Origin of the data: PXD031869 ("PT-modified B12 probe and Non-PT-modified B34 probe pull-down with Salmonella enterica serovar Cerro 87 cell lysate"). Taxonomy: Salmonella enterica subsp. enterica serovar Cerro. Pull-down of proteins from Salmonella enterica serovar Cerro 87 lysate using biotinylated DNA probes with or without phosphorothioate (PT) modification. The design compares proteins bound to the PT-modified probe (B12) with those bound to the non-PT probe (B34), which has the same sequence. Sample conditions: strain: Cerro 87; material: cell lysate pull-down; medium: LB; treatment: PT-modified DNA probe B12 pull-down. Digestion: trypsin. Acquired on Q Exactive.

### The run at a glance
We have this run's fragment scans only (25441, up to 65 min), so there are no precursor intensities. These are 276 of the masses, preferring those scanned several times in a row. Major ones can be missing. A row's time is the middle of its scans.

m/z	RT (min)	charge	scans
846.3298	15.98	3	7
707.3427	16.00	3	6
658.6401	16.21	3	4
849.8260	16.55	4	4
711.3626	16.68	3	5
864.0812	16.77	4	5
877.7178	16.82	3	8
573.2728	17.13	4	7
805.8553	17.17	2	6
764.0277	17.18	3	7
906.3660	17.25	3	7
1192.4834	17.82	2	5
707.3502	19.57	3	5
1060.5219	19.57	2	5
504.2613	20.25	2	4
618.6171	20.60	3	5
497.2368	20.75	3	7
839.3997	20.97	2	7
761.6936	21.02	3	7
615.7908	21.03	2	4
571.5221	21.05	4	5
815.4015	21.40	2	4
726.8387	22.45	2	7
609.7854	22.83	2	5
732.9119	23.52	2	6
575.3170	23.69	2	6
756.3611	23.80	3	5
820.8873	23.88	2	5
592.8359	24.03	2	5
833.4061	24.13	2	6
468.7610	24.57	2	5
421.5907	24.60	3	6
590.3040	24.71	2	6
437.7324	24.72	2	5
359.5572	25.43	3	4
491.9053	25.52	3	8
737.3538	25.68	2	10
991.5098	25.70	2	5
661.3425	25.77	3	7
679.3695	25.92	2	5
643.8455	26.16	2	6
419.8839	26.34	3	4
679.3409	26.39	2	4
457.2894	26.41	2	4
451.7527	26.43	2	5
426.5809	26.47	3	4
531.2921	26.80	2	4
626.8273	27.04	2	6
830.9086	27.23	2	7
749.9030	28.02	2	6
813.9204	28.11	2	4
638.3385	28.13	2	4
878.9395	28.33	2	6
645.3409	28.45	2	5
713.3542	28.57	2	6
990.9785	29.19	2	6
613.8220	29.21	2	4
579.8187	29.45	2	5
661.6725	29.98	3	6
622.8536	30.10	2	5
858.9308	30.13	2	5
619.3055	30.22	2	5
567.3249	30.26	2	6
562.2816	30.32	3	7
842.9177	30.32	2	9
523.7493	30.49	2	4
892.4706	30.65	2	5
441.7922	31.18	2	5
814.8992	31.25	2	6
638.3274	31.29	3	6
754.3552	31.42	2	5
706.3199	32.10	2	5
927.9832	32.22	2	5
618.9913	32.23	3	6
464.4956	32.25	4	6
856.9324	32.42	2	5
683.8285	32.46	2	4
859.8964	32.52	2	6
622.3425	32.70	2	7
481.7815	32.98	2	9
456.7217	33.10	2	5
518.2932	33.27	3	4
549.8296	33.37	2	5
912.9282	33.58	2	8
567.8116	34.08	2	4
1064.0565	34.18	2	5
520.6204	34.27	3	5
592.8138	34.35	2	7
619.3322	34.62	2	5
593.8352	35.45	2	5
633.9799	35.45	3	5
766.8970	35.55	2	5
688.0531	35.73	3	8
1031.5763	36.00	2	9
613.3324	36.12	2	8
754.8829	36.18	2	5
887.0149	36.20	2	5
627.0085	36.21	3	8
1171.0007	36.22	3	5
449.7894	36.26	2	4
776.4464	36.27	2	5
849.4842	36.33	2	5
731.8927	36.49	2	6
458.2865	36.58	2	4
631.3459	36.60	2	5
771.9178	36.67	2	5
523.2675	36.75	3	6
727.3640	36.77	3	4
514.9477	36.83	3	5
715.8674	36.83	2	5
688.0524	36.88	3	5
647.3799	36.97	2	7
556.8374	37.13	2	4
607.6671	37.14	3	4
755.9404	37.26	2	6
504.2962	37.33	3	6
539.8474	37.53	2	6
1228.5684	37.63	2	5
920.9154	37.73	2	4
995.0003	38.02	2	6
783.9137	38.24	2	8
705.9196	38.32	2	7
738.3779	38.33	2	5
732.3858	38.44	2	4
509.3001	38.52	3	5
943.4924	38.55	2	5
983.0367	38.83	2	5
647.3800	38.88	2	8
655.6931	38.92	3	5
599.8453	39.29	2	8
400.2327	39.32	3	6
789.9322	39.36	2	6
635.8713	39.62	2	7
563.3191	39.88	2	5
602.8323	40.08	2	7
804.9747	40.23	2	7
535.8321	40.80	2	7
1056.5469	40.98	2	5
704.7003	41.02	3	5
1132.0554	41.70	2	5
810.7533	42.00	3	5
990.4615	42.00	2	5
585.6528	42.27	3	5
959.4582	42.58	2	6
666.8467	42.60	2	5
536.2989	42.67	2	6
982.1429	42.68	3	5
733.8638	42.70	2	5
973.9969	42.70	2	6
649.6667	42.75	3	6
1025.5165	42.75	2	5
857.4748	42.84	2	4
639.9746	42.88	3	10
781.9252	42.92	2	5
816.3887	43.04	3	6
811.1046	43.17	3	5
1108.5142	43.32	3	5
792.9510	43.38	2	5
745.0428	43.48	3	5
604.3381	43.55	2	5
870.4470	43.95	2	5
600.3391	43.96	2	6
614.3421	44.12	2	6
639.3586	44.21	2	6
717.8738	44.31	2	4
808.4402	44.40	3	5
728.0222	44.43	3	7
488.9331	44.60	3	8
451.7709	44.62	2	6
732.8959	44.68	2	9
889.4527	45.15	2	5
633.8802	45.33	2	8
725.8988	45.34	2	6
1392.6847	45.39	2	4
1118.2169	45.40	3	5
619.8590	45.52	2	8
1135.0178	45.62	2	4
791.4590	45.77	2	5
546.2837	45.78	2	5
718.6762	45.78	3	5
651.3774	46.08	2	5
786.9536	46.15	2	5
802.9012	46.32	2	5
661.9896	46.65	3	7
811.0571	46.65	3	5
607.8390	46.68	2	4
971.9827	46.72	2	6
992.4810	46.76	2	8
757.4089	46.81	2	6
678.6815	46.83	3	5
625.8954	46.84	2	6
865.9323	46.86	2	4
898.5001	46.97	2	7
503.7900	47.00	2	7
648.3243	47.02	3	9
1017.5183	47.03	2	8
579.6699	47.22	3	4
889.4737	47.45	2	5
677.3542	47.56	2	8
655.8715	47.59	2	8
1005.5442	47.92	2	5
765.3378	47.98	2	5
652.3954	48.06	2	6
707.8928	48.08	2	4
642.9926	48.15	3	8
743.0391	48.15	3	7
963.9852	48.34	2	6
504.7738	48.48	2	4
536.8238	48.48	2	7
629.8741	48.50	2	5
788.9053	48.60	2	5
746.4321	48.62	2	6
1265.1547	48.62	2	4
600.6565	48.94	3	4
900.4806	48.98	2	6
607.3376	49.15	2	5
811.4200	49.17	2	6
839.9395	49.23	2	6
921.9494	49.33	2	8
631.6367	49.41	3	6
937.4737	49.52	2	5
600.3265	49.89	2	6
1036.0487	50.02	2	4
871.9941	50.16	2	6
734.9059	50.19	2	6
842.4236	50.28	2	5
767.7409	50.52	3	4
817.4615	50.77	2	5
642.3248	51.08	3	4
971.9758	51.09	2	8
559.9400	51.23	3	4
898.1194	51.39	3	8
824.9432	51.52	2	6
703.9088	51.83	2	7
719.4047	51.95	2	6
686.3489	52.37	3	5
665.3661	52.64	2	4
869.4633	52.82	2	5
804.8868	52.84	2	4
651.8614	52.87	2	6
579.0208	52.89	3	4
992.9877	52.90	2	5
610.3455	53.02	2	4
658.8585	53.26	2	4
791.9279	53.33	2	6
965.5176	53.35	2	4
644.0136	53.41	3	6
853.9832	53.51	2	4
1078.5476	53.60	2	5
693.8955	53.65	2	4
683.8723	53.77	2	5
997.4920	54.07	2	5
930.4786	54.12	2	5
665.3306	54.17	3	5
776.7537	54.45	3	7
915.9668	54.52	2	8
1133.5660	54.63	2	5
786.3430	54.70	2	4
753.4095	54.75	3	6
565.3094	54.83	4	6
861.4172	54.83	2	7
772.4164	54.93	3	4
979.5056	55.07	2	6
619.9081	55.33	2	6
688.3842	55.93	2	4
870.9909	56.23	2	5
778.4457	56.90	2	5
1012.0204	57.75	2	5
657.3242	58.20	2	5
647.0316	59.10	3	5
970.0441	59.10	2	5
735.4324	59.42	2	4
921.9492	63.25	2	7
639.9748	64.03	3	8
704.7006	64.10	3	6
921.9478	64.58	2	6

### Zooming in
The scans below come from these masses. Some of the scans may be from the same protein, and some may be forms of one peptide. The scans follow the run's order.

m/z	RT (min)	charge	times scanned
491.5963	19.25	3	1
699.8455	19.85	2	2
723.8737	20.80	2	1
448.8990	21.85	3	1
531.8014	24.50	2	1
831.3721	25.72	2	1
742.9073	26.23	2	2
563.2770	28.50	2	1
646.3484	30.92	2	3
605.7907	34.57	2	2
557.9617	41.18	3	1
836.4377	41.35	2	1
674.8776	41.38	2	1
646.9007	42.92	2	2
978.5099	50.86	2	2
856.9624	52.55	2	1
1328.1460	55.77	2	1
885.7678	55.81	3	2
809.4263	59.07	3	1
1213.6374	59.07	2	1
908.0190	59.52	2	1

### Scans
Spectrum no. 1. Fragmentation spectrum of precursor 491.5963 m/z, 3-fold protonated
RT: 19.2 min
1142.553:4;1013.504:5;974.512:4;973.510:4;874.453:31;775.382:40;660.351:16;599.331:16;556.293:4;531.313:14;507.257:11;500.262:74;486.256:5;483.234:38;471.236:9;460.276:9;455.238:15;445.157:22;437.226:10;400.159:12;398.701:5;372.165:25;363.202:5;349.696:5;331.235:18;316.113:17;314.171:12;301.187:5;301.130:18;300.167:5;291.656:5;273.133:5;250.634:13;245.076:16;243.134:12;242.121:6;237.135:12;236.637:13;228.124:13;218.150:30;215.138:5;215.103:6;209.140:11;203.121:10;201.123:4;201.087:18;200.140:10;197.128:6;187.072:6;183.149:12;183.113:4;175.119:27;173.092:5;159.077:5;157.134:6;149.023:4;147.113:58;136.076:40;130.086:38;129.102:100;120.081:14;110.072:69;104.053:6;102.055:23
Match: KAYHVVDEAELAK
Conf.: 99%
Source protein: tRNA/rRNA methyltransferase (A6E75_03555, A0A2T9QCY8)
Ion assignments: 102.055 -> immonium E, 110.072 -> immonium H, 129.102 -> y1-H2O, 130.086 -> y1-NH3, 136.076 -> immonium Y, 147.113 -> y1, 173.092 -> int. EA-CO, 183.113 -> b2-NH3, 200.140 -> b2, 201.087 -> int. EA, 201.123 -> y2-NH3, 209.140 -> int. HV-CO, 215.103 -> int. VD, 215.138 -> int. EL-CO, 218.150 -> y2, 237.135 -> int. HV, 242.121 -> b4-NH3^2+, 243.134 -> int. EL, 245.076 -> int. DE, 250.634 -> b4^2+, 273.133 -> int. YH-CO, 291.656 -> b5-NH3^2+, 300.167 -> b5^2+, 301.130 -> int. YH, 314.171 -> int. VVD, 316.113 -> int. DEA, 331.235 -> y3, 363.202 -> b3, 372.165 -> int. AYH, 398.701 -> b7-NH3^2+, 445.157 -> int. DEAE, 460.276 -> y4, 471.236 -> int. AYHV, 483.234 -> b4-NH3, 500.262 -> b4, 507.257 -> b9^2+, 531.313 -> y5, 599.331 -> b5, 660.351 -> y6, 775.382 -> y7, 874.453 -> y8, 973.510 -> y9, 974.512 -> y9 isotope, 1013.504 -> b9, 1142.553 -> b10

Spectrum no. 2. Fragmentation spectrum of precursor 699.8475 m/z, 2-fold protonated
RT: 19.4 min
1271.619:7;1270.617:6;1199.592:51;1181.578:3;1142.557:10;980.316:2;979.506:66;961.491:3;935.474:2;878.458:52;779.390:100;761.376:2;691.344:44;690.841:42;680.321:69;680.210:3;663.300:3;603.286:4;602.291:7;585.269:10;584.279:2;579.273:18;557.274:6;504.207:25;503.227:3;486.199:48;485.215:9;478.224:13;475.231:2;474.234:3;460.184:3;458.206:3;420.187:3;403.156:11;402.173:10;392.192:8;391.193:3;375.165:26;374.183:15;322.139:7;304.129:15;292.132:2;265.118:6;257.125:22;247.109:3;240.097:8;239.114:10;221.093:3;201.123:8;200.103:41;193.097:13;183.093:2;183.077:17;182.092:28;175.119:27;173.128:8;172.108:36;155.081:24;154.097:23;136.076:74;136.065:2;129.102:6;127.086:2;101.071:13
Match: QAGYTVVTTSSER
Conf.: 99%
Source protein: tRNA/rRNA methyltransferase (A6E75_03555, A0A2T9QCY8)
Ion assignments: 101.071 -> a1, 136.076 -> immonium Y, 172.108 -> a2, 173.128 -> int. TV-CO, 175.119 -> y1, 182.092 -> b2-H2O, 183.077 -> b2-NH3, 193.097 -> int. GY-CO, 200.103 -> b2, 201.123 -> int. TV, 221.093 -> int. GY, 239.114 -> b3-H2O, 240.097 -> b3-NH3, 247.109 -> int. YT-H2O, 257.125 -> b3, 265.118 -> int. YT, 304.129 -> int. GYT-H2O, 322.139 -> int. GYT, 391.193 -> y3, 392.192 -> a4, 402.173 -> b4-H2O, 420.187 -> b4, 478.224 -> y4, 503.227 -> b5-H2O, 504.207 -> b5-NH3, 579.273 -> y5, 602.291 -> b6-H2O, 663.300 -> y6-NH3, 680.321 -> y6, 690.841 -> precursor-H2O^2+, 691.344 -> precursor-H2O^2+ isotope, 761.376 -> y7-H2O, 779.390 -> y7, 878.458 -> y8, 961.491 -> y9-H2O, 979.506 -> y9, 1181.578 -> y11-H2O, 1199.592 -> y11, 1270.617 -> y12, 1271.619 -> y12 isotope

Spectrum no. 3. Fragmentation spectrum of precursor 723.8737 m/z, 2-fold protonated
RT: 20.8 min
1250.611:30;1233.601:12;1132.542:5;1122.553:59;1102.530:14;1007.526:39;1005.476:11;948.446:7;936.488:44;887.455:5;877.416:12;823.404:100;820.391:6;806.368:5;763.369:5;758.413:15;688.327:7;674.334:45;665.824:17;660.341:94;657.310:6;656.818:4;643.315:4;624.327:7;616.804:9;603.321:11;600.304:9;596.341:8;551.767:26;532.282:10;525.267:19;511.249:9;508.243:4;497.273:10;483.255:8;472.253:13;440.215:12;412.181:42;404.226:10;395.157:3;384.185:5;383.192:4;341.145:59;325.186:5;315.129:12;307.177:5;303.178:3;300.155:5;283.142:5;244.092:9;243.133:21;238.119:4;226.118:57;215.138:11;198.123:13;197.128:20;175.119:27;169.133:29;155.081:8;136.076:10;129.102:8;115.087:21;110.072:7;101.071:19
Match: unidentified

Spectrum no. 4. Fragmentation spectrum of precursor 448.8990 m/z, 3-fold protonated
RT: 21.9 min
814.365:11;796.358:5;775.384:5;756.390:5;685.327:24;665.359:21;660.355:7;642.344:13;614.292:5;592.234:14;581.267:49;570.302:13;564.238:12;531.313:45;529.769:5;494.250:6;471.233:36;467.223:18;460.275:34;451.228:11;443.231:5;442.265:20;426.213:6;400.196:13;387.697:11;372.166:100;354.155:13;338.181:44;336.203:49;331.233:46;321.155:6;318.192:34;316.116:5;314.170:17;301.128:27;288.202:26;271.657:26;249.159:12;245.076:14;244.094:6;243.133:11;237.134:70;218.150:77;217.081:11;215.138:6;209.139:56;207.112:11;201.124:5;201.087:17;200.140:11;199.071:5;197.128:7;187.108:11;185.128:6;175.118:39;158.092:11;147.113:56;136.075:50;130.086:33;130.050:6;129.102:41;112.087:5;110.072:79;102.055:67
Relative to scan 1, the neutral mass is about 128.09 Da lighter. The peaks in common include scan 1's y1, y2, y3, y4, y5, y6 and y7. Moved by the same mass: scan 1's b4 to 372.166 (b3 here), b5 to 471.233 (b4 here).
Match: AYHVVDEAELAK
Conf.: 99%
Source protein: tRNA/rRNA methyltransferase (A6E75_03555, A0A2T9QCY8)
Ion assignments: 102.055 -> immonium E, 110.072 -> immonium H, 129.102 -> y1-H2O, 130.086 -> y1-NH3, 136.075 -> immonium Y, 147.113 -> y1, 185.128 -> int. LA, 200.140 -> y2-H2O, 201.087 -> int. EA, 201.124 -> y2-NH3, 207.112 -> a2, 209.139 -> int. HV-CO, 215.138 -> int. EL-CO, 217.081 -> int. DE-CO, 218.150 -> y2, 237.134 -> int. HV, 243.133 -> int. EL, 245.076 -> int. DE, 301.128 -> int. YH, 314.170 -> int. VVD, 316.116 -> int. DEA, 331.233 -> y3, 336.203 -> int. HVV, 354.155 -> b3-H2O, 372.166 -> b3, 400.196 -> int. YHV, 442.265 -> y4-H2O, 451.228 -> int. HVVD, 460.275 -> y4, 471.233 -> b4, 531.313 -> y5, 570.302 -> b5, 642.344 -> y6-H2O, 660.355 -> y6, 685.327 -> b6, 775.384 -> y7, 796.358 -> b7-H2O, 814.365 -> b7

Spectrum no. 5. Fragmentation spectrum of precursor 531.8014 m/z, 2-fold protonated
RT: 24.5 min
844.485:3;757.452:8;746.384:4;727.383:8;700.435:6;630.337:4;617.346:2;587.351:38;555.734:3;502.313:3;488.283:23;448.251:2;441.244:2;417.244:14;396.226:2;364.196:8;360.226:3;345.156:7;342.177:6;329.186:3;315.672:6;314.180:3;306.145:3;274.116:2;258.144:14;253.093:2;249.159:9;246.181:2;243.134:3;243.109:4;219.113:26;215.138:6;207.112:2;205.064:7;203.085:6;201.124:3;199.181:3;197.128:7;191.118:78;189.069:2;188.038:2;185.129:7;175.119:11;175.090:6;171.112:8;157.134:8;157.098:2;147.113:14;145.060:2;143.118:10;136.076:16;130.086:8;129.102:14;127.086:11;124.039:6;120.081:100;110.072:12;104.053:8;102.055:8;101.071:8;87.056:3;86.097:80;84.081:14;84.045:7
Match: AFSGIVAGNVK
Conf.: 99%
Source protein: Pyrimidine/purine nucleotide 5'-monophosphate nucleosidase (ppnN, A0A2T9QBR5)
Ion assignments: 84.081 -> immonium K-NH3, 86.097 -> immonium L/I, 87.056 -> immonium N, 120.081 -> immonium F, 129.102 -> y1-H2O, 130.086 -> y1-NH3, 143.118 -> int. GI-CO, 145.060 -> int. SG, 147.113 -> y1, 171.112 -> int. GI, 191.118 -> a2, 219.113 -> b2, 243.109 -> int. AGN, 246.181 -> y2, 258.144 -> int. SGI, 306.145 -> b3, 342.177 -> int. VAGN, 345.156 -> b4-H2O, 360.226 -> y3, 417.244 -> y4, 488.283 -> y5, 587.351 -> y6, 700.435 -> y7, 757.452 -> y8, 844.485 -> y9

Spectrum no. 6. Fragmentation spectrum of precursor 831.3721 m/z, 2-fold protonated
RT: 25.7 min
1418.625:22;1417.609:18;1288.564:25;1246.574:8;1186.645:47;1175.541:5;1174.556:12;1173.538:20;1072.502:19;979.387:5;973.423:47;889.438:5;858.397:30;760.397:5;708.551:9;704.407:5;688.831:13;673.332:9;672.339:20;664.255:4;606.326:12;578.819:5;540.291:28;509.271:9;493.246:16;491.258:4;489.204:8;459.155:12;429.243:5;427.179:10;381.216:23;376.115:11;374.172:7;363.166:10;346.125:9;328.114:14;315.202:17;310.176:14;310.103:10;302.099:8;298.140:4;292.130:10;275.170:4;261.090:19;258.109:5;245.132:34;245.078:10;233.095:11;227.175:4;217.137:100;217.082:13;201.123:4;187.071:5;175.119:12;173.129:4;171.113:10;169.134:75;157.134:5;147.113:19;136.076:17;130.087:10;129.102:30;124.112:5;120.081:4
Match: unknown

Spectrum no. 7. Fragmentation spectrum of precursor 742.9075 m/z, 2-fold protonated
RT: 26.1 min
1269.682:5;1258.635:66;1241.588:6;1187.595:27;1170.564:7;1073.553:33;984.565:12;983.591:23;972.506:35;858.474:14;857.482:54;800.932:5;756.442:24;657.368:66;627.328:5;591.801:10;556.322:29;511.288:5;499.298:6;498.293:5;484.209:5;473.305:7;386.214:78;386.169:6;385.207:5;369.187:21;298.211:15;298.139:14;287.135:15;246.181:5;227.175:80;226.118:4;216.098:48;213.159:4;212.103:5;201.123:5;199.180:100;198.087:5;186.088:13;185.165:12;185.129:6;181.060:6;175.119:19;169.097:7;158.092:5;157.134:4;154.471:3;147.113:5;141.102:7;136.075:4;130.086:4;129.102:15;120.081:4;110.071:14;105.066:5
Match: ILANTDTVTGLPNR
Conf.: 99%
Source protein: Anti-FlhC(2)FlhD(4) factor YdiV (pdeR, A0A2T9QFM4)
Ion assignments: 157.134 -> int. LA-CO, 158.092 -> y1-NH3, 175.119 -> y1, 185.129 -> int. LA, 186.088 -> int. AN, 198.087 -> int. NT-H2O, 199.180 -> a2, 201.123 -> int. TV, 212.103 -> int. PN, 216.098 -> int. NT, 227.175 -> b2, 287.135 -> int. ANT, 298.211 -> b3, 369.187 -> y3-NH3, 386.214 -> y3, 499.298 -> y4, 556.322 -> y5, 657.368 -> y6, 756.442 -> y7, 857.482 -> y8, 972.506 -> y9, 1073.553 -> y10, 1170.564 -> y11-NH3, 1187.595 -> y11, 1241.588 -> y12-NH3, 1258.635 -> y12

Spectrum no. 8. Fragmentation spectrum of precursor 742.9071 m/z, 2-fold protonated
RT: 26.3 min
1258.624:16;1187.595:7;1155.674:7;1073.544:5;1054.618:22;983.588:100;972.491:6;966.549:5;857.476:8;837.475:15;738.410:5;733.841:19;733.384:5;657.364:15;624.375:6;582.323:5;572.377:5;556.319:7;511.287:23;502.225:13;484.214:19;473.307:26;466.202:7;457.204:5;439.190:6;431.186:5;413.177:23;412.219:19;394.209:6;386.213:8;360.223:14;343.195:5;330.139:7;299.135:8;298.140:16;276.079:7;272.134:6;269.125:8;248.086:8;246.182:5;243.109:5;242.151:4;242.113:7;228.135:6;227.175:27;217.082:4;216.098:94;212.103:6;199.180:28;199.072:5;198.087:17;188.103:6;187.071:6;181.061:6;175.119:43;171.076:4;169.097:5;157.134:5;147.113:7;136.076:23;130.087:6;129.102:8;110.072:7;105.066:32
The same precursor as scan 7 and at about the same time. Recurring here: that scan's y3, y5, y6, y8, y9, y10, y11 and y12.
Match: ILANTDTVTGLPNR
Conf.: 99%
Source protein: Anti-FlhC(2)FlhD(4) factor YdiV (pdeR, A0A2T9QFM4)
Ion assignments: 175.119 -> y1, 199.180 -> a2, 227.175 -> b2, 272.134 -> y2-NH3, 386.213 -> y3, 556.319 -> y5, 657.364 -> y6, 738.410 -> y7-H2O, 857.476 -> y8, 972.491 -> y9, 1073.544 -> y10, 1187.595 -> y11, 1258.624 -> y12

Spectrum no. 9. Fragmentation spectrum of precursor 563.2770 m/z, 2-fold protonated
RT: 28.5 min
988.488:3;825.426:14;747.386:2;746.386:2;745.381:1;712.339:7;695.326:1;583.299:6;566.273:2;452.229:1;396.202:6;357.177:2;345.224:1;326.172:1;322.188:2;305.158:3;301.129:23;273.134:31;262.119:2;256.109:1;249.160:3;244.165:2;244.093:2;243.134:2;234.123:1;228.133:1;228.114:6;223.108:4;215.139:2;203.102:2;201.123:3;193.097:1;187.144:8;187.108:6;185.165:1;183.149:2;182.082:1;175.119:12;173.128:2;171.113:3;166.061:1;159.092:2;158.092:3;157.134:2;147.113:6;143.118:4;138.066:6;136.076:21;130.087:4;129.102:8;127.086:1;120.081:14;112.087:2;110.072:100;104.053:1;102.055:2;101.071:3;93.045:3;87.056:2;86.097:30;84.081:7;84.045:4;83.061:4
Match: HYIENFFR
Conf.: 99%
Source protein: Anti-FlhC(2)FlhD(4) factor YdiV (pdeR, A0A2T9QFM4)
Ion assignments: 84.045 -> immonium E-H2O, 86.097 -> immonium L/I, 87.056 -> immonium N, 102.055 -> immonium E, 110.072 -> immonium H, 112.087 -> immonium R-NH3, 120.081 -> immonium F, 136.076 -> immonium Y, 158.092 -> y1-NH3, 175.119 -> y1, 215.139 -> int. IE-CO, 234.123 -> int. NF-CO, 243.134 -> int. IE, 244.093 -> int. EN, 262.119 -> int. NF, 273.134 -> a2, 301.129 -> b2, 305.158 -> y2-NH3, 322.188 -> y2, 357.177 -> int. IEN, 396.202 -> b3-H2O, 452.229 -> y3-NH3, 566.273 -> y4-NH3, 583.299 -> y4, 712.339 -> y5, 825.426 -> y6, 988.488 -> y7

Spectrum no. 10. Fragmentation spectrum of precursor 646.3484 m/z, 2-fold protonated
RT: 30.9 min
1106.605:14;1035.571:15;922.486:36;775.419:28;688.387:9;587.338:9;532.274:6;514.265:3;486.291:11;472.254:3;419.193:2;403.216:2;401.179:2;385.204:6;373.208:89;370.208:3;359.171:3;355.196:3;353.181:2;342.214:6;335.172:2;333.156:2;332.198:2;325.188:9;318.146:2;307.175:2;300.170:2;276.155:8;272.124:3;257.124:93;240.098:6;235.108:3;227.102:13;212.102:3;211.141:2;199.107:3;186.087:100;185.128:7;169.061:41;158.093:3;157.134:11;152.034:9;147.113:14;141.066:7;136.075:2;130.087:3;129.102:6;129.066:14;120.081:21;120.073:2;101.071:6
Match: GQALFSTTLPEK
Conf.: 99%
Source protein: tRNA/rRNA methyltransferase (A6E75_03555, A0A2T9QCY8)
Ion assignments: 101.071 -> immonium Q, 120.081 -> immonium F, 129.102 -> y1-H2O, 130.087 -> y1-NH3, 147.113 -> y1, 157.134 -> int. AL-CO, 158.093 -> a2, 169.061 -> b2-NH3, 185.128 -> int. AL, 186.087 -> b2, 199.107 -> int. PE-CO, 227.102 -> int. PE, 235.108 -> int. FS, 240.098 -> b3-NH3, 257.124 -> b3, 276.155 -> y2, 332.198 -> int. ALF, 342.214 -> a4, 353.181 -> b4-NH3, 355.196 -> y3-H2O, 370.208 -> b4, 373.208 -> y3, 403.216 -> int. STTL, 486.291 -> y4, 587.338 -> y5, 688.387 -> y6, 775.419 -> y7, 922.486 -> y8, 1035.571 -> y9, 1106.605 -> y10

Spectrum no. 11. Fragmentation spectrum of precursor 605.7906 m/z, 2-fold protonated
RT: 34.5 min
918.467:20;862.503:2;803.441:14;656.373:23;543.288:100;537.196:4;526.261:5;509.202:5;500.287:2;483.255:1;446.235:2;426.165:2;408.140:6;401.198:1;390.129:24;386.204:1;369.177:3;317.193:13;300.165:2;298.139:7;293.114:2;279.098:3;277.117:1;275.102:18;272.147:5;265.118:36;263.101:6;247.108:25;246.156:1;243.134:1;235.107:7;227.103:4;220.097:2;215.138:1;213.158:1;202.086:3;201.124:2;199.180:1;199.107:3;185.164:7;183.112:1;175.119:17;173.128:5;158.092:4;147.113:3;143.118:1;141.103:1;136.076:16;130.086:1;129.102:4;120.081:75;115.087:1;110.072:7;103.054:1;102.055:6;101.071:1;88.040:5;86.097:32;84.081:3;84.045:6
Match: EYDFLPEAAR
Conf.: 99%
Source protein: tRNA/rRNA methyltransferase (A6E75_03555, A0A2T9QCY8)
Ion assignments: 84.045 -> immonium E-H2O, 86.097 -> immonium L/I, 88.040 -> immonium D, 102.055 -> a1, 120.081 -> immonium F, 136.076 -> immonium Y, 158.092 -> y1-NH3, 175.119 -> y1, 199.107 -> int. PE-CO, 227.103 -> int. PE, 235.107 -> int. DF-CO, 246.156 -> y2, 263.101 -> int. DF, 265.118 -> a2, 272.147 -> y5^2+, 275.102 -> b2-H2O, 279.098 -> int. YD, 293.114 -> b2, 298.139 -> int. PEA, 300.165 -> y3-NH3, 317.193 -> y3, 369.177 -> int. PEAA, 390.129 -> b3-H2O, 408.140 -> b3, 426.165 -> int. YDF, 446.235 -> y4, 526.261 -> y5-NH3, 537.196 -> b4-H2O, 543.288 -> y5, 656.373 -> y6, 803.441 -> y7, 918.467 -> y8

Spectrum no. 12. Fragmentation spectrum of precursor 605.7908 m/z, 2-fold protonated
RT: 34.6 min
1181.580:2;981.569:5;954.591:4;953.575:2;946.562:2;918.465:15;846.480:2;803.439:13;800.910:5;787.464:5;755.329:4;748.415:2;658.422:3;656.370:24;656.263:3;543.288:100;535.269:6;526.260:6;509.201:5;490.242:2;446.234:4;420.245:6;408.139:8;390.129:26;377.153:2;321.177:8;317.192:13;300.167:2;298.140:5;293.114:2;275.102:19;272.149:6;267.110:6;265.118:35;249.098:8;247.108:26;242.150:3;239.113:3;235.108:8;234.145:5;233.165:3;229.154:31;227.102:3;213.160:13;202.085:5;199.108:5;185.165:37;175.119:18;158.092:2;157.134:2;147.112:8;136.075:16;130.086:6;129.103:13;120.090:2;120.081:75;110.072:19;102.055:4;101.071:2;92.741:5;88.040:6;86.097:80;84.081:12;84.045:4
Same precursor as scan 11 and at about the same time. Shared peaks include that scan's y1, y3, y4, y5, y5^2+, y6, y7 and y8.
Match: EYDFLPEAAR
Conf.: 99%
Source protein: tRNA/rRNA methyltransferase (A6E75_03555, A0A2T9QCY8)
Ion assignments: 84.045 -> immonium E-H2O, 86.097 -> immonium L/I, 88.040 -> immonium D, 102.055 -> a1, 120.081 -> immonium F, 136.075 -> immonium Y, 158.092 -> y1-NH3, 175.119 -> y1, 199.108 -> int. PE-CO, 227.102 -> int. PE, 265.118 -> a2, 272.149 -> y5^2+, 275.102 -> b2-H2O, 293.114 -> b2, 298.140 -> int. PEA, 300.167 -> y3-NH3, 317.192 -> y3, 390.129 -> b3-H2O, 408.139 -> b3, 446.234 -> y4, 526.260 -> y5-NH3, 543.288 -> y5, 656.370 -> y6, 803.439 -> y7, 918.465 -> y8

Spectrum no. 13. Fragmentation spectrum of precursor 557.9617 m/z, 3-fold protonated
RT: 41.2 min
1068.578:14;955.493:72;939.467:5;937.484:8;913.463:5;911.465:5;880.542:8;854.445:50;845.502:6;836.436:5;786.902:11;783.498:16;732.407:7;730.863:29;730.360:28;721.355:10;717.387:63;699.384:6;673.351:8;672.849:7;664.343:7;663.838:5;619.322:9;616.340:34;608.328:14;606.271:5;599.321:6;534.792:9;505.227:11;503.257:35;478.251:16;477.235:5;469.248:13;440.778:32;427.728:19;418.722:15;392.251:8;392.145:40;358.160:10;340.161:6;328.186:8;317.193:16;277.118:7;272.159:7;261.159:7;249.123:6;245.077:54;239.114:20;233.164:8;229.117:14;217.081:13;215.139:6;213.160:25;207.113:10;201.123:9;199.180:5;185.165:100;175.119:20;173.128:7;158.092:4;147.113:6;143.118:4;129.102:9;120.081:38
Match: VLDEFITHTLGEAAR
Conf.: 99%
Source protein: Pyrimidine/purine nucleotide 5'-monophosphate nucleosidase (ppnN, A0A2T9QBR5)
Ion assignments: 120.081 -> immonium F, 158.092 -> y1-NH3, 175.119 -> y1, 185.165 -> a2, 201.123 -> int. LD-CO, 213.160 -> b2, 215.139 -> int. IT, 217.081 -> int. DE-CO, 229.117 -> int. LD, 233.164 -> int. FI-CO, 239.114 -> int. TH, 245.077 -> int. DE, 249.123 -> int. EF-CO, 261.159 -> int. FI, 272.159 -> int. TLG, 277.118 -> int. EF, 317.193 -> y3, 328.186 -> b3, 340.161 -> int. THT, 358.160 -> int. LDE, 392.145 -> int. DEF, 418.722 -> y8-H2O^2+, 427.728 -> y8^2+, 478.251 -> b8^2+, 503.257 -> y5, 505.227 -> int. LDEF, 534.792 -> y10^2+, 608.328 -> y11^2+, 616.340 -> y6, 663.838 -> y12-H2O^2+, 664.343 -> y12-H2O^2+ isotope, 672.849 -> y12^2+, 673.351 -> y12^2+ isotope, 717.387 -> b6, 721.355 -> y13-H2O^2+, 730.360 -> y13^2+, 730.863 -> y13^2+ isotope, 786.902 -> y14^2+, 836.436 -> y8-H2O, 854.445 -> y8, 937.484 -> b8-H2O, 955.493 -> b8, 1068.578 -> y10

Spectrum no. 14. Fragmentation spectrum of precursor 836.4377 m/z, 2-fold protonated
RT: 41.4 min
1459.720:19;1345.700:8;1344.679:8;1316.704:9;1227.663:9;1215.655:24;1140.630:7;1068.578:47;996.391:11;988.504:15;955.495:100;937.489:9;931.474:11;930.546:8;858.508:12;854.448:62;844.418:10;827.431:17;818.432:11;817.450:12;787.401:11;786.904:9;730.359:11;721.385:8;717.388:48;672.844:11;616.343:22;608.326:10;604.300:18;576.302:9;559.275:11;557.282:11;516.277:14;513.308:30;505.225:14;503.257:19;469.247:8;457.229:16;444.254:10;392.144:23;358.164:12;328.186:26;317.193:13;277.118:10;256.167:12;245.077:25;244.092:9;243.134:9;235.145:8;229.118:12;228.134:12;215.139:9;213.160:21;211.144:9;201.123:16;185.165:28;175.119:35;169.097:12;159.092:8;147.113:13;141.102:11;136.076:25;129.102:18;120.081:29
The same neutral mass as scan 13, in a different charge state and at about the same time. Recurring here: that scan's y5, y6, y8, y10, y11^2+, y12^2+, y13^2+ and y14^2+.
Match: VLDEFITHTLGEAAR
Conf.: 99%
Source protein: Pyrimidine/purine nucleotide 5'-monophosphate nucleosidase (ppnN, A0A2T9QBR5)
Ion assignments: 120.081 -> immonium F, 175.119 -> y1, 185.165 -> a2, 201.123 -> int. LD-CO, 213.160 -> b2, 215.139 -> int. IT, 229.118 -> int. LD, 245.077 -> int. DE, 277.118 -> int. EF, 317.193 -> y3, 328.186 -> b3, 358.164 -> int. LDE, 392.144 -> int. DEF, 457.229 -> b4, 469.247 -> b8-H2O^2+, 503.257 -> y5, 576.302 -> b10-H2O^2+, 604.300 -> b5, 608.326 -> y11^2+, 616.343 -> y6, 672.844 -> y12^2+, 717.388 -> b6, 730.359 -> y13^2+, 786.904 -> y14^2+, 787.401 -> y14^2+ isotope, 818.432 -> b7, 827.431 -> precursor-H2O^2+, 854.448 -> y8, 937.489 -> b8-H2O, 955.495 -> b8, 1068.578 -> y10, 1215.655 -> y11, 1344.679 -> y12, 1459.720 -> y13

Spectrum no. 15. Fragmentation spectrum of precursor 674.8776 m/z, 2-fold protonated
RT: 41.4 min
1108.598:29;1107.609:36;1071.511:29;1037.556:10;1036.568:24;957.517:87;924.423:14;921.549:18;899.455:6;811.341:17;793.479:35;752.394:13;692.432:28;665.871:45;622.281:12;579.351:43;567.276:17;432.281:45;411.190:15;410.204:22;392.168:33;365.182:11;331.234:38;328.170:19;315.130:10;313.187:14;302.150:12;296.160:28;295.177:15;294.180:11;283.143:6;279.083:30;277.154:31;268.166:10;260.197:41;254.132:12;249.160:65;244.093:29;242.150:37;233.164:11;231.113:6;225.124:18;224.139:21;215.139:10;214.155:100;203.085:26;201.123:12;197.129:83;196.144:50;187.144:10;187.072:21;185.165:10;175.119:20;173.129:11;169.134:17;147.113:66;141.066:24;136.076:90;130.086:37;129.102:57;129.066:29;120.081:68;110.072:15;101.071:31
Match: QLADQTLFTALK
Conf.: 99%
Source protein: Anti-FlhC(2)FlhD(4) factor YdiV (pdeR, A0A2T9QFM4)
Ion assignments: 101.071 -> a1, 120.081 -> immonium F, 129.102 -> y1-H2O, 130.086 -> y1-NH3, 147.113 -> y1, 187.072 -> int. AD, 187.144 -> int. TL-CO, 197.129 -> int. TL-H2O, 214.155 -> a2, 215.139 -> int. TL, 224.139 -> b2-H2O, 225.124 -> b2-NH3, 242.150 -> b2, 244.093 -> int. DQ, 260.197 -> y2, 295.177 -> b3-H2O, 296.160 -> b3-NH3, 313.187 -> b3, 315.130 -> int. ADQ, 331.234 -> y3, 410.204 -> b4-H2O, 411.190 -> b4-NH3, 432.281 -> y4, 579.351 -> y5, 665.871 -> precursor-H2O^2+, 692.432 -> y6, 752.394 -> b7-H2O, 793.479 -> y7, 899.455 -> b8-H2O, 921.549 -> y8, 1036.568 -> y9, 1107.609 -> y10

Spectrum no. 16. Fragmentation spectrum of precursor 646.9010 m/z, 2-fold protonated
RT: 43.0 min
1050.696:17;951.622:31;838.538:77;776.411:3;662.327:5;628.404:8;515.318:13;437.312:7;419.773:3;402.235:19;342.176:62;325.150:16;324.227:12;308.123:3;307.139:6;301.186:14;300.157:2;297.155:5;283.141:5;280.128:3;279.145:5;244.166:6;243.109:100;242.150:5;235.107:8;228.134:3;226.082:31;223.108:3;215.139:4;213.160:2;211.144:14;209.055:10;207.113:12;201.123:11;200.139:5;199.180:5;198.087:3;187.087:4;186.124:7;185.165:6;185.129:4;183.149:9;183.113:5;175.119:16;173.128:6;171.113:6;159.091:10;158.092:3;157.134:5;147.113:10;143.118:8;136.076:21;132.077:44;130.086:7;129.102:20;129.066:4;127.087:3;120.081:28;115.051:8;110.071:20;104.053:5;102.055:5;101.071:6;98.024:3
Match: NQVLPLILTGPK
Conf.: 99%
Source protein: Pyrimidine/purine nucleotide 5'-monophosphate nucleosidase (ppnN, A0A2T9QBR5)
Ion assignments: 101.071 -> immonium Q, 129.102 -> y1-H2O, 130.086 -> y1-NH3, 147.113 -> y1, 183.149 -> int. LP-CO, 185.165 -> int. VL-CO, 200.139 -> int. QV-CO, 211.144 -> int. LP, 213.160 -> int. VL, 215.139 -> int. LT, 226.082 -> b2-NH3, 228.134 -> int. QV, 243.109 -> b2, 244.166 -> y2, 301.186 -> y3, 324.227 -> int. LPL, 325.150 -> b3-NH3, 342.176 -> b3, 402.235 -> y4, 419.773 -> y8^2+, 437.312 -> int. LPLI, 515.318 -> y5, 628.404 -> y6, 838.538 -> y8, 951.622 -> y9, 1050.696 -> y10

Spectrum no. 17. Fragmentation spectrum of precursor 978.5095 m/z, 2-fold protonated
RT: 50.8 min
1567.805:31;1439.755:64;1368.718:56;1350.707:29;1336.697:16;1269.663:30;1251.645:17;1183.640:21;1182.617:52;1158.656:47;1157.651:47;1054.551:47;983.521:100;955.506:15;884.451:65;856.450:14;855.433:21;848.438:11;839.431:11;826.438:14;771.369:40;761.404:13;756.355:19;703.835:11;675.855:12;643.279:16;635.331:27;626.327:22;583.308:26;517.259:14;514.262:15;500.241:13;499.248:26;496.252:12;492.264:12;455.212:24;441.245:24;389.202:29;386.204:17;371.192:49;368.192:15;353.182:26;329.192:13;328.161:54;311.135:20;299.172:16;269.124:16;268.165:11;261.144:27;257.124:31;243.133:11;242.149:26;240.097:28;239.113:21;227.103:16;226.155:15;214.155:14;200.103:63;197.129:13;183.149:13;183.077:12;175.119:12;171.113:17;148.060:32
Match: no peptide assigned

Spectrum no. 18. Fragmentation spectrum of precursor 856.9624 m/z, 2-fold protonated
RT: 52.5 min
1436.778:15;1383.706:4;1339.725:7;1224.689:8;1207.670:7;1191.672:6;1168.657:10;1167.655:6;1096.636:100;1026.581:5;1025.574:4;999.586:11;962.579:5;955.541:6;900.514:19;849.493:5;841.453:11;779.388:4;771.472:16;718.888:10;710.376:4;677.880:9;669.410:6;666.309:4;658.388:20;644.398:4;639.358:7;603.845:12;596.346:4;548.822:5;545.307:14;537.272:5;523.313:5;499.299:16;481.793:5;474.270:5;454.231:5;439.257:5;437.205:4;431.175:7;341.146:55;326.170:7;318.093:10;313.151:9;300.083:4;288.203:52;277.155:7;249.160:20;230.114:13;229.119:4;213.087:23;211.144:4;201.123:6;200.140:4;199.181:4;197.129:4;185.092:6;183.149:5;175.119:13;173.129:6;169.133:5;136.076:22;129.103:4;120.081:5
Match: LYPDQPVEILAADLR
Conf.: 99%
Source protein: Pyrimidine/purine nucleotide 5'-monophosphate nucleosidase (ppnN, A0A2T9QBR5)
Ion assignments: 136.076 -> immonium Y, 169.133 -> int. PV-CO, 175.119 -> y1, 185.092 -> int. PD-CO, 197.129 -> int. PV, 201.123 -> int. VE-CO, 213.087 -> int. PD, 229.119 -> int. VE, 249.160 -> a2, 277.155 -> b2, 288.203 -> y2, 326.170 -> int. PVE, 341.146 -> int. PDQ, 439.257 -> int. PVEI, 454.231 -> int. QPVE, 474.270 -> y4, 545.307 -> y5, 548.822 -> y10^2+, 603.845 -> y11-H2O^2+, 658.388 -> y6, 666.309 -> int. PDQPVE, 710.376 -> y13-NH3^2+, 718.888 -> y13^2+, 771.472 -> y7, 900.514 -> y8, 999.586 -> y9, 1096.636 -> y10, 1207.670 -> y11-NH3, 1224.689 -> y11, 1339.725 -> y12, 1436.778 -> y13

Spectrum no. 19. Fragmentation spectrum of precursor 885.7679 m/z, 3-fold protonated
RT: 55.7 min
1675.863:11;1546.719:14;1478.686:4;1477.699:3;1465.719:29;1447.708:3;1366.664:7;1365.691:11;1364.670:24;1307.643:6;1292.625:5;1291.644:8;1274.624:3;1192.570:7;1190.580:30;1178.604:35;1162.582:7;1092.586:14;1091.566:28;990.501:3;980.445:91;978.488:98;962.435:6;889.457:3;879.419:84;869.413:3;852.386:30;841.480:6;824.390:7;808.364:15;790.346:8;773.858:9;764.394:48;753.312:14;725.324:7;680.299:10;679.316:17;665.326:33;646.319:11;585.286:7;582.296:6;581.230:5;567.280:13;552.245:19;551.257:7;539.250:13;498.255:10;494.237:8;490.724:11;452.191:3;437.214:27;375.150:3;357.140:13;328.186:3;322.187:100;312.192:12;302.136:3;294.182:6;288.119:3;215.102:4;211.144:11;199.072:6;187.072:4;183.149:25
Match: TAEGGAEHVQPITGESIVDVLDDFR
Conf.: 99%
Source protein: tRNA/rRNA methyltransferase (A6E75_03555, A0A2T9QCY8)
Ion assignments: 183.149 -> int. PI-CO, 187.072 -> int. EG, 211.144 -> int. PI, 215.102 -> int. VD, 288.119 -> int. TGE, 294.182 -> int. PIT-H2O, 302.136 -> b3, 312.192 -> int. PIT, 322.187 -> y2, 328.186 -> int. IVD, 375.150 -> int. TGES, 437.214 -> y3, 490.724 -> b10^2+, 494.237 -> int. EHVQ, 498.255 -> int. PITGE, 539.250 -> b11^2+, 552.245 -> y4, 585.286 -> int. PITGES, 646.319 -> b13^2+, 665.326 -> y5, 725.324 -> a8, 753.312 -> b8, 764.394 -> y6, 773.858 -> b16-H2O^2+, 824.390 -> a9, 852.386 -> b9, 879.419 -> y7, 962.435 -> b10-H2O, 978.488 -> y8, 980.445 -> b10, 1091.566 -> y9, 1162.582 -> a12, 1178.604 -> y10, 1190.580 -> b12, 1307.643 -> y11, 1364.670 -> y12, 1447.708 -> y13-H2O, 1465.719 -> y13, 1477.699 -> b15, 1546.719 -> b16-H2O, 1675.863 -> y15

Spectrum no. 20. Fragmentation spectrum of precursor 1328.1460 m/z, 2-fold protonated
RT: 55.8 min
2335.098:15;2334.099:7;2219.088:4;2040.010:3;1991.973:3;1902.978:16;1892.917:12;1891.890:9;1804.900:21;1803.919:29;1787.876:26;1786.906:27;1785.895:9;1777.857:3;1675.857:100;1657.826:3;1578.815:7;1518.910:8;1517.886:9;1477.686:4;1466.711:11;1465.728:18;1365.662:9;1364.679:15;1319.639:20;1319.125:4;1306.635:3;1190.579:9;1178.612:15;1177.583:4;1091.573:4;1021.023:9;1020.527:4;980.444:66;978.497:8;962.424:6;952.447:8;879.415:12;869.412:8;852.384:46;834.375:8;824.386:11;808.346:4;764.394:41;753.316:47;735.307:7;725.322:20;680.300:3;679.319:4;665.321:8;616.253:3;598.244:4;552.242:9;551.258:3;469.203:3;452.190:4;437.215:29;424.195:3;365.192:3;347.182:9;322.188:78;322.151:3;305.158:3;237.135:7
Same neutral mass as scan 19, in a different charge state and at about the same time. Shared peaks include that scan's y6, y7, y8, y9, y10, y12, y13 and y15.
Match: TAEGGAEHVQPITGESIVDVLDDFR
Conf.: 99%
Source protein: tRNA/rRNA methyltransferase (A6E75_03555, A0A2T9QCY8)
Ion assignments: 237.135 -> int. HV, 305.158 -> y2-NH3, 322.188 -> y2, 365.192 -> int. HVQ, 437.215 -> y3, 469.203 -> b6-H2O, 552.242 -> y4, 598.244 -> b7-H2O, 616.253 -> b7, 665.321 -> y5, 725.322 -> a8, 735.307 -> b8-H2O, 753.316 -> b8, 764.394 -> y6, 824.386 -> a9, 834.375 -> b9-H2O, 852.384 -> b9, 879.415 -> y7, 952.447 -> a10, 962.424 -> b10-H2O, 978.497 -> y8, 980.444 -> b10, 1020.527 -> y18^2+, 1021.023 -> y18^2+ isotope, 1091.573 -> y9, 1177.583 -> y22^2+, 1178.612 -> y10, 1190.579 -> b12, 1319.125 -> precursor-H2O^2+, 1319.639 -> precursor-NH3^2+, 1364.679 -> y12, 1465.728 -> y13, 1477.686 -> b15, 1578.815 -> y14, 1657.826 -> y15-H2O, 1675.857 -> y15, 1785.895 -> y16-H2O, 1786.906 -> y16-NH3, 1803.919 -> y16, 1891.890 -> b19, 1902.978 -> y17, 2040.010 -> y18, 2219.088 -> b22, 2334.099 -> b23, 2335.098 -> b23 isotope

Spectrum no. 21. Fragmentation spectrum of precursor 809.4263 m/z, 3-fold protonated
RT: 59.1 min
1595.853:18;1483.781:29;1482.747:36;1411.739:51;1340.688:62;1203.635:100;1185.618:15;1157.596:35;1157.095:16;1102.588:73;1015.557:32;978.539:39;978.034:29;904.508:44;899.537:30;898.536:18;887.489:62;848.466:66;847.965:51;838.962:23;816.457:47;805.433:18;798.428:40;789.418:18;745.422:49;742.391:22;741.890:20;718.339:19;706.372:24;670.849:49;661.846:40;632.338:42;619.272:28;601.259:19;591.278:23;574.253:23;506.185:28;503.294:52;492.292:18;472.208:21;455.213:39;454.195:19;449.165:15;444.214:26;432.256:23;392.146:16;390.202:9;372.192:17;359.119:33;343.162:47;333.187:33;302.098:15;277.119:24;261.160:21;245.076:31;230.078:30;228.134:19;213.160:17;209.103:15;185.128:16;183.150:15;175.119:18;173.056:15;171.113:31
Match: LGGDEFIVLAAHTSQAALEAVASR
Conf.: 99%
Source protein: Anti-FlhC(2)FlhD(4) factor YdiV (pdeR, A0A2T9QFM4)
Ion assignments: 171.113 -> b2, 173.056 -> int. GD, 175.119 -> y1, 185.128 -> int. LA, 209.103 -> int. AH, 213.160 -> int. IV, 228.134 -> b3, 230.078 -> int. GGD, 245.076 -> int. DE, 261.160 -> int. FI, 277.119 -> int. EF, 302.098 -> int. GDE, 333.187 -> y3, 343.162 -> b4, 359.119 -> int. GGDE, 372.192 -> int. EFI-H2O, 390.202 -> int. EFI, 392.146 -> int. DEF, 432.256 -> y4, 449.165 -> int. GDEF, 454.195 -> b5-H2O, 472.208 -> b5, 503.294 -> y5, 591.278 -> a6, 601.259 -> b6-H2O, 619.272 -> b6, 632.338 -> y6, 661.846 -> y13-H2O^2+, 670.849 -> y13^2+, 706.372 -> b14^2+, 741.890 -> y15^2+, 742.391 -> y15^2+ isotope, 745.422 -> y7, 789.418 -> y16-H2O^2+, 798.428 -> y16^2+, 816.457 -> y8, 838.962 -> y17-H2O^2+, 847.965 -> y17^2+, 848.466 -> y17^2+ isotope, 887.489 -> y9, 904.508 -> y18^2+, 978.034 -> y19^2+, 978.539 -> y19^2+ isotope, 1015.557 -> b10, 1102.588 -> y11, 1157.095 -> y23^2+, 1157.596 -> y23^2+ isotope, 1185.618 -> y12-H2O, 1203.635 -> y12, 1340.688 -> y13, 1411.739 -> b14, 1595.853 -> y16

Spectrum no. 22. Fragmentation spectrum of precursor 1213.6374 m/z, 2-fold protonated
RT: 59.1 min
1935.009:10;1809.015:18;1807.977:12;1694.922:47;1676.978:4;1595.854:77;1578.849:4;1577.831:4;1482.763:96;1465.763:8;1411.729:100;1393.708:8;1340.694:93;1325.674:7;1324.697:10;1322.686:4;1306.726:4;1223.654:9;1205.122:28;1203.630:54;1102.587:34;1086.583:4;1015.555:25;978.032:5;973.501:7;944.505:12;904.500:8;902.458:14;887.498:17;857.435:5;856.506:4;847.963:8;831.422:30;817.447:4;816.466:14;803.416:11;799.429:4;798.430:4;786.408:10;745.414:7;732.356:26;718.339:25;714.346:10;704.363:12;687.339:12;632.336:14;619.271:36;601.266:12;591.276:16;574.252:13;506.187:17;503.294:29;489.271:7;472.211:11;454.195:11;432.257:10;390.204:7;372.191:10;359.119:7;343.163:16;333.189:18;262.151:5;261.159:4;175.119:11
Same neutral mass as scan 21, at another charge and at about the same time. Shared peaks include that scan's y11, y12, y13, y16, y16^2+, y17^2+, y18^2+ and y19^2+.
Match: LGGDEFIVLAAHTSQAALEAVASR
Conf.: 99%
Source protein: Anti-FlhC(2)FlhD(4) factor YdiV (pdeR, A0A2T9QFM4)
Ion assignments: 175.119 -> y1, 261.159 -> int. FI, 262.151 -> y2, 333.189 -> y3, 343.163 -> b4, 359.119 -> int. GGDE, 372.191 -> int. EFI-H2O, 390.204 -> int. EFI, 432.257 -> y4, 454.195 -> b5-H2O, 472.211 -> b5, 489.271 -> int. EFIV, 503.294 -> y5, 591.276 -> a6, 601.266 -> b6-H2O, 619.271 -> b6, 632.336 -> y6, 704.363 -> a7, 714.346 -> b7-H2O, 732.356 -> b7, 745.414 -> y7, 798.430 -> y16^2+, 799.429 -> y8-NH3, 816.466 -> y8, 831.422 -> b8, 847.963 -> y17^2+, 887.498 -> y9, 904.500 -> y18^2+, 944.505 -> b9, 978.032 -> y19^2+, 1015.555 -> b10, 1086.583 -> b11, 1102.587 -> y11, 1203.630 -> y12, 1205.122 -> precursor-NH3^2+, 1223.654 -> b12, 1322.686 -> y13-H2O, 1324.697 -> b13, 1340.694 -> y13, 1393.708 -> b14-H2O, 1411.729 -> b14, 1465.763 -> y15-NH3, 1482.763 -> y15, 1577.831 -> y16-H2O, 1578.849 -> y16-NH3, 1595.854 -> y16, 1694.922 -> y17, 1807.977 -> y18

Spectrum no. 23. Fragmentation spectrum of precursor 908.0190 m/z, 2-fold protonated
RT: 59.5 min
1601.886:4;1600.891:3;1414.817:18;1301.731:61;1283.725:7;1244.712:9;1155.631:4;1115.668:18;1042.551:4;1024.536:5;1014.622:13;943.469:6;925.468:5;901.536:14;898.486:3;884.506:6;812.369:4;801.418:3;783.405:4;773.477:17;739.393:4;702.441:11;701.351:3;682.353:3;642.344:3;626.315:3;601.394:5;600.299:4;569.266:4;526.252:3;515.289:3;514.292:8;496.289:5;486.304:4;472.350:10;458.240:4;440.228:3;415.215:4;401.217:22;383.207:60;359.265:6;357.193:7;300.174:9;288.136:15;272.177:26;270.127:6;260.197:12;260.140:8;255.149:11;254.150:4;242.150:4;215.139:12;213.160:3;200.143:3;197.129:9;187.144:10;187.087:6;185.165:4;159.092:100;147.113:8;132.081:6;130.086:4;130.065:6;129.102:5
Match: ITWLGETLQATELVLK
Conf.: 99%
Source protein: DNA phosphorothioation protein DptE (dptE, E2D679)
Ion assignments: 129.102 -> y1-H2O, 130.086 -> y1-NH3, 147.113 -> y1, 159.092 -> immonium W, 185.165 -> int. LV-CO, 187.144 -> a2, 197.129 -> b2-H2O, 213.160 -> int. LV, 215.139 -> b2, 242.150 -> int. LQ, 260.140 -> int. TW-CO, 260.197 -> y2, 288.136 -> int. TW, 357.193 -> int. WLG, 359.265 -> y3, 383.207 -> b3-H2O, 401.217 -> b3, 458.240 -> int. TWLG, 472.350 -> y4, 496.289 -> b4-H2O, 601.394 -> y5, 682.353 -> b6-H2O, 702.441 -> y6, 773.477 -> y7, 783.405 -> b7-H2O, 801.418 -> b7, 884.506 -> y8-NH3, 901.536 -> y8, 1014.622 -> y9, 1042.551 -> b9, 1115.668 -> y10, 1244.712 -> y11, 1283.725 -> y12-H2O, 1301.731 -> y12, 1414.817 -> y13, 1600.891 -> y14, 1601.886 -> y14 isotope

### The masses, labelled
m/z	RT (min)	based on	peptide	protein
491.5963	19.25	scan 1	KAYHVVDEAELAK	tRNA/rRNA methyltransferase (A0A2T9QCY8)
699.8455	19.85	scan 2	QAGYTVVTTSSER	tRNA/rRNA methyltransferase (A0A2T9QCY8)
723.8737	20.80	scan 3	no label	-
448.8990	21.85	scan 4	AYHVVDEAELAK	tRNA/rRNA methyltransferase (A0A2T9QCY8)
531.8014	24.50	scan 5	AFSGIVAGNVK	ppnN
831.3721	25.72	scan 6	no label	-
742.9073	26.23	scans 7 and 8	ILANTDTVTGLPNR	pdeR
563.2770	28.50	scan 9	HYIENFFR	pdeR
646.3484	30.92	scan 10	GQALFSTTLPEK	tRNA/rRNA methyltransferase (A0A2T9QCY8)
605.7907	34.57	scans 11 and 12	EYDFLPEAAR	tRNA/rRNA methyltransferase (A0A2T9QCY8)
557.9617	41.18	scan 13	VLDEFITHTLGEAAR	ppnN
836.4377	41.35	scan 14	VLDEFITHTLGEAAR	ppnN
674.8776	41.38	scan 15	QLADQTLFTALK	pdeR
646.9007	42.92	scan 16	NQVLPLILTGPK	ppnN
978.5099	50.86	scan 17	no label	-
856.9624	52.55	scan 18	LYPDQPVEILAADLR	ppnN
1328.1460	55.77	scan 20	TAEGGAEHVQPITGESIVDVLDDFR	tRNA/rRNA methyltransferase (A0A2T9QCY8)
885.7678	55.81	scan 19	TAEGGAEHVQPITGESIVDVLDDFR	tRNA/rRNA methyltransferase (A0A2T9QCY8)
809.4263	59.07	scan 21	LGGDEFIVLAAHTSQAALEAVASR	pdeR
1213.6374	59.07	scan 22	LGGDEFIVLAAHTSQAALEAVASR	pdeR
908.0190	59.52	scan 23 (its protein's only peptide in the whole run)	ITWLGETLQATELVLK	dptE (rests on one peptide)

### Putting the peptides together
- Scans 1, 2, 4, 10, 11, 12, 19 and 20: 6 peptides of tRNA/rRNA methyltransferase (A6E75_03555, A0A2T9QCY8). These scans cover residues 152-164, 242-291 and 299-308 of its 345 residues.
- Scans 5, 13, 14, 16 and 18: 4 peptides of Pyrimidine/purine nucleotide 5'-monophosphate nucleosidase (ppnN, A0A2T9QBR5). These scans cover residues 279-290, 298-312, 375-389 and 391-401 of its 454 residues.
- Scans 7, 8, 9, 15, 21 and 22: 4 peptides of Anti-FlhC(2)FlhD(4) factor YdiV (pdeR, A0A2T9QFM4). These scans cover residues 168-175, 232-245, 310-333 and 500-511 of its 660 residues.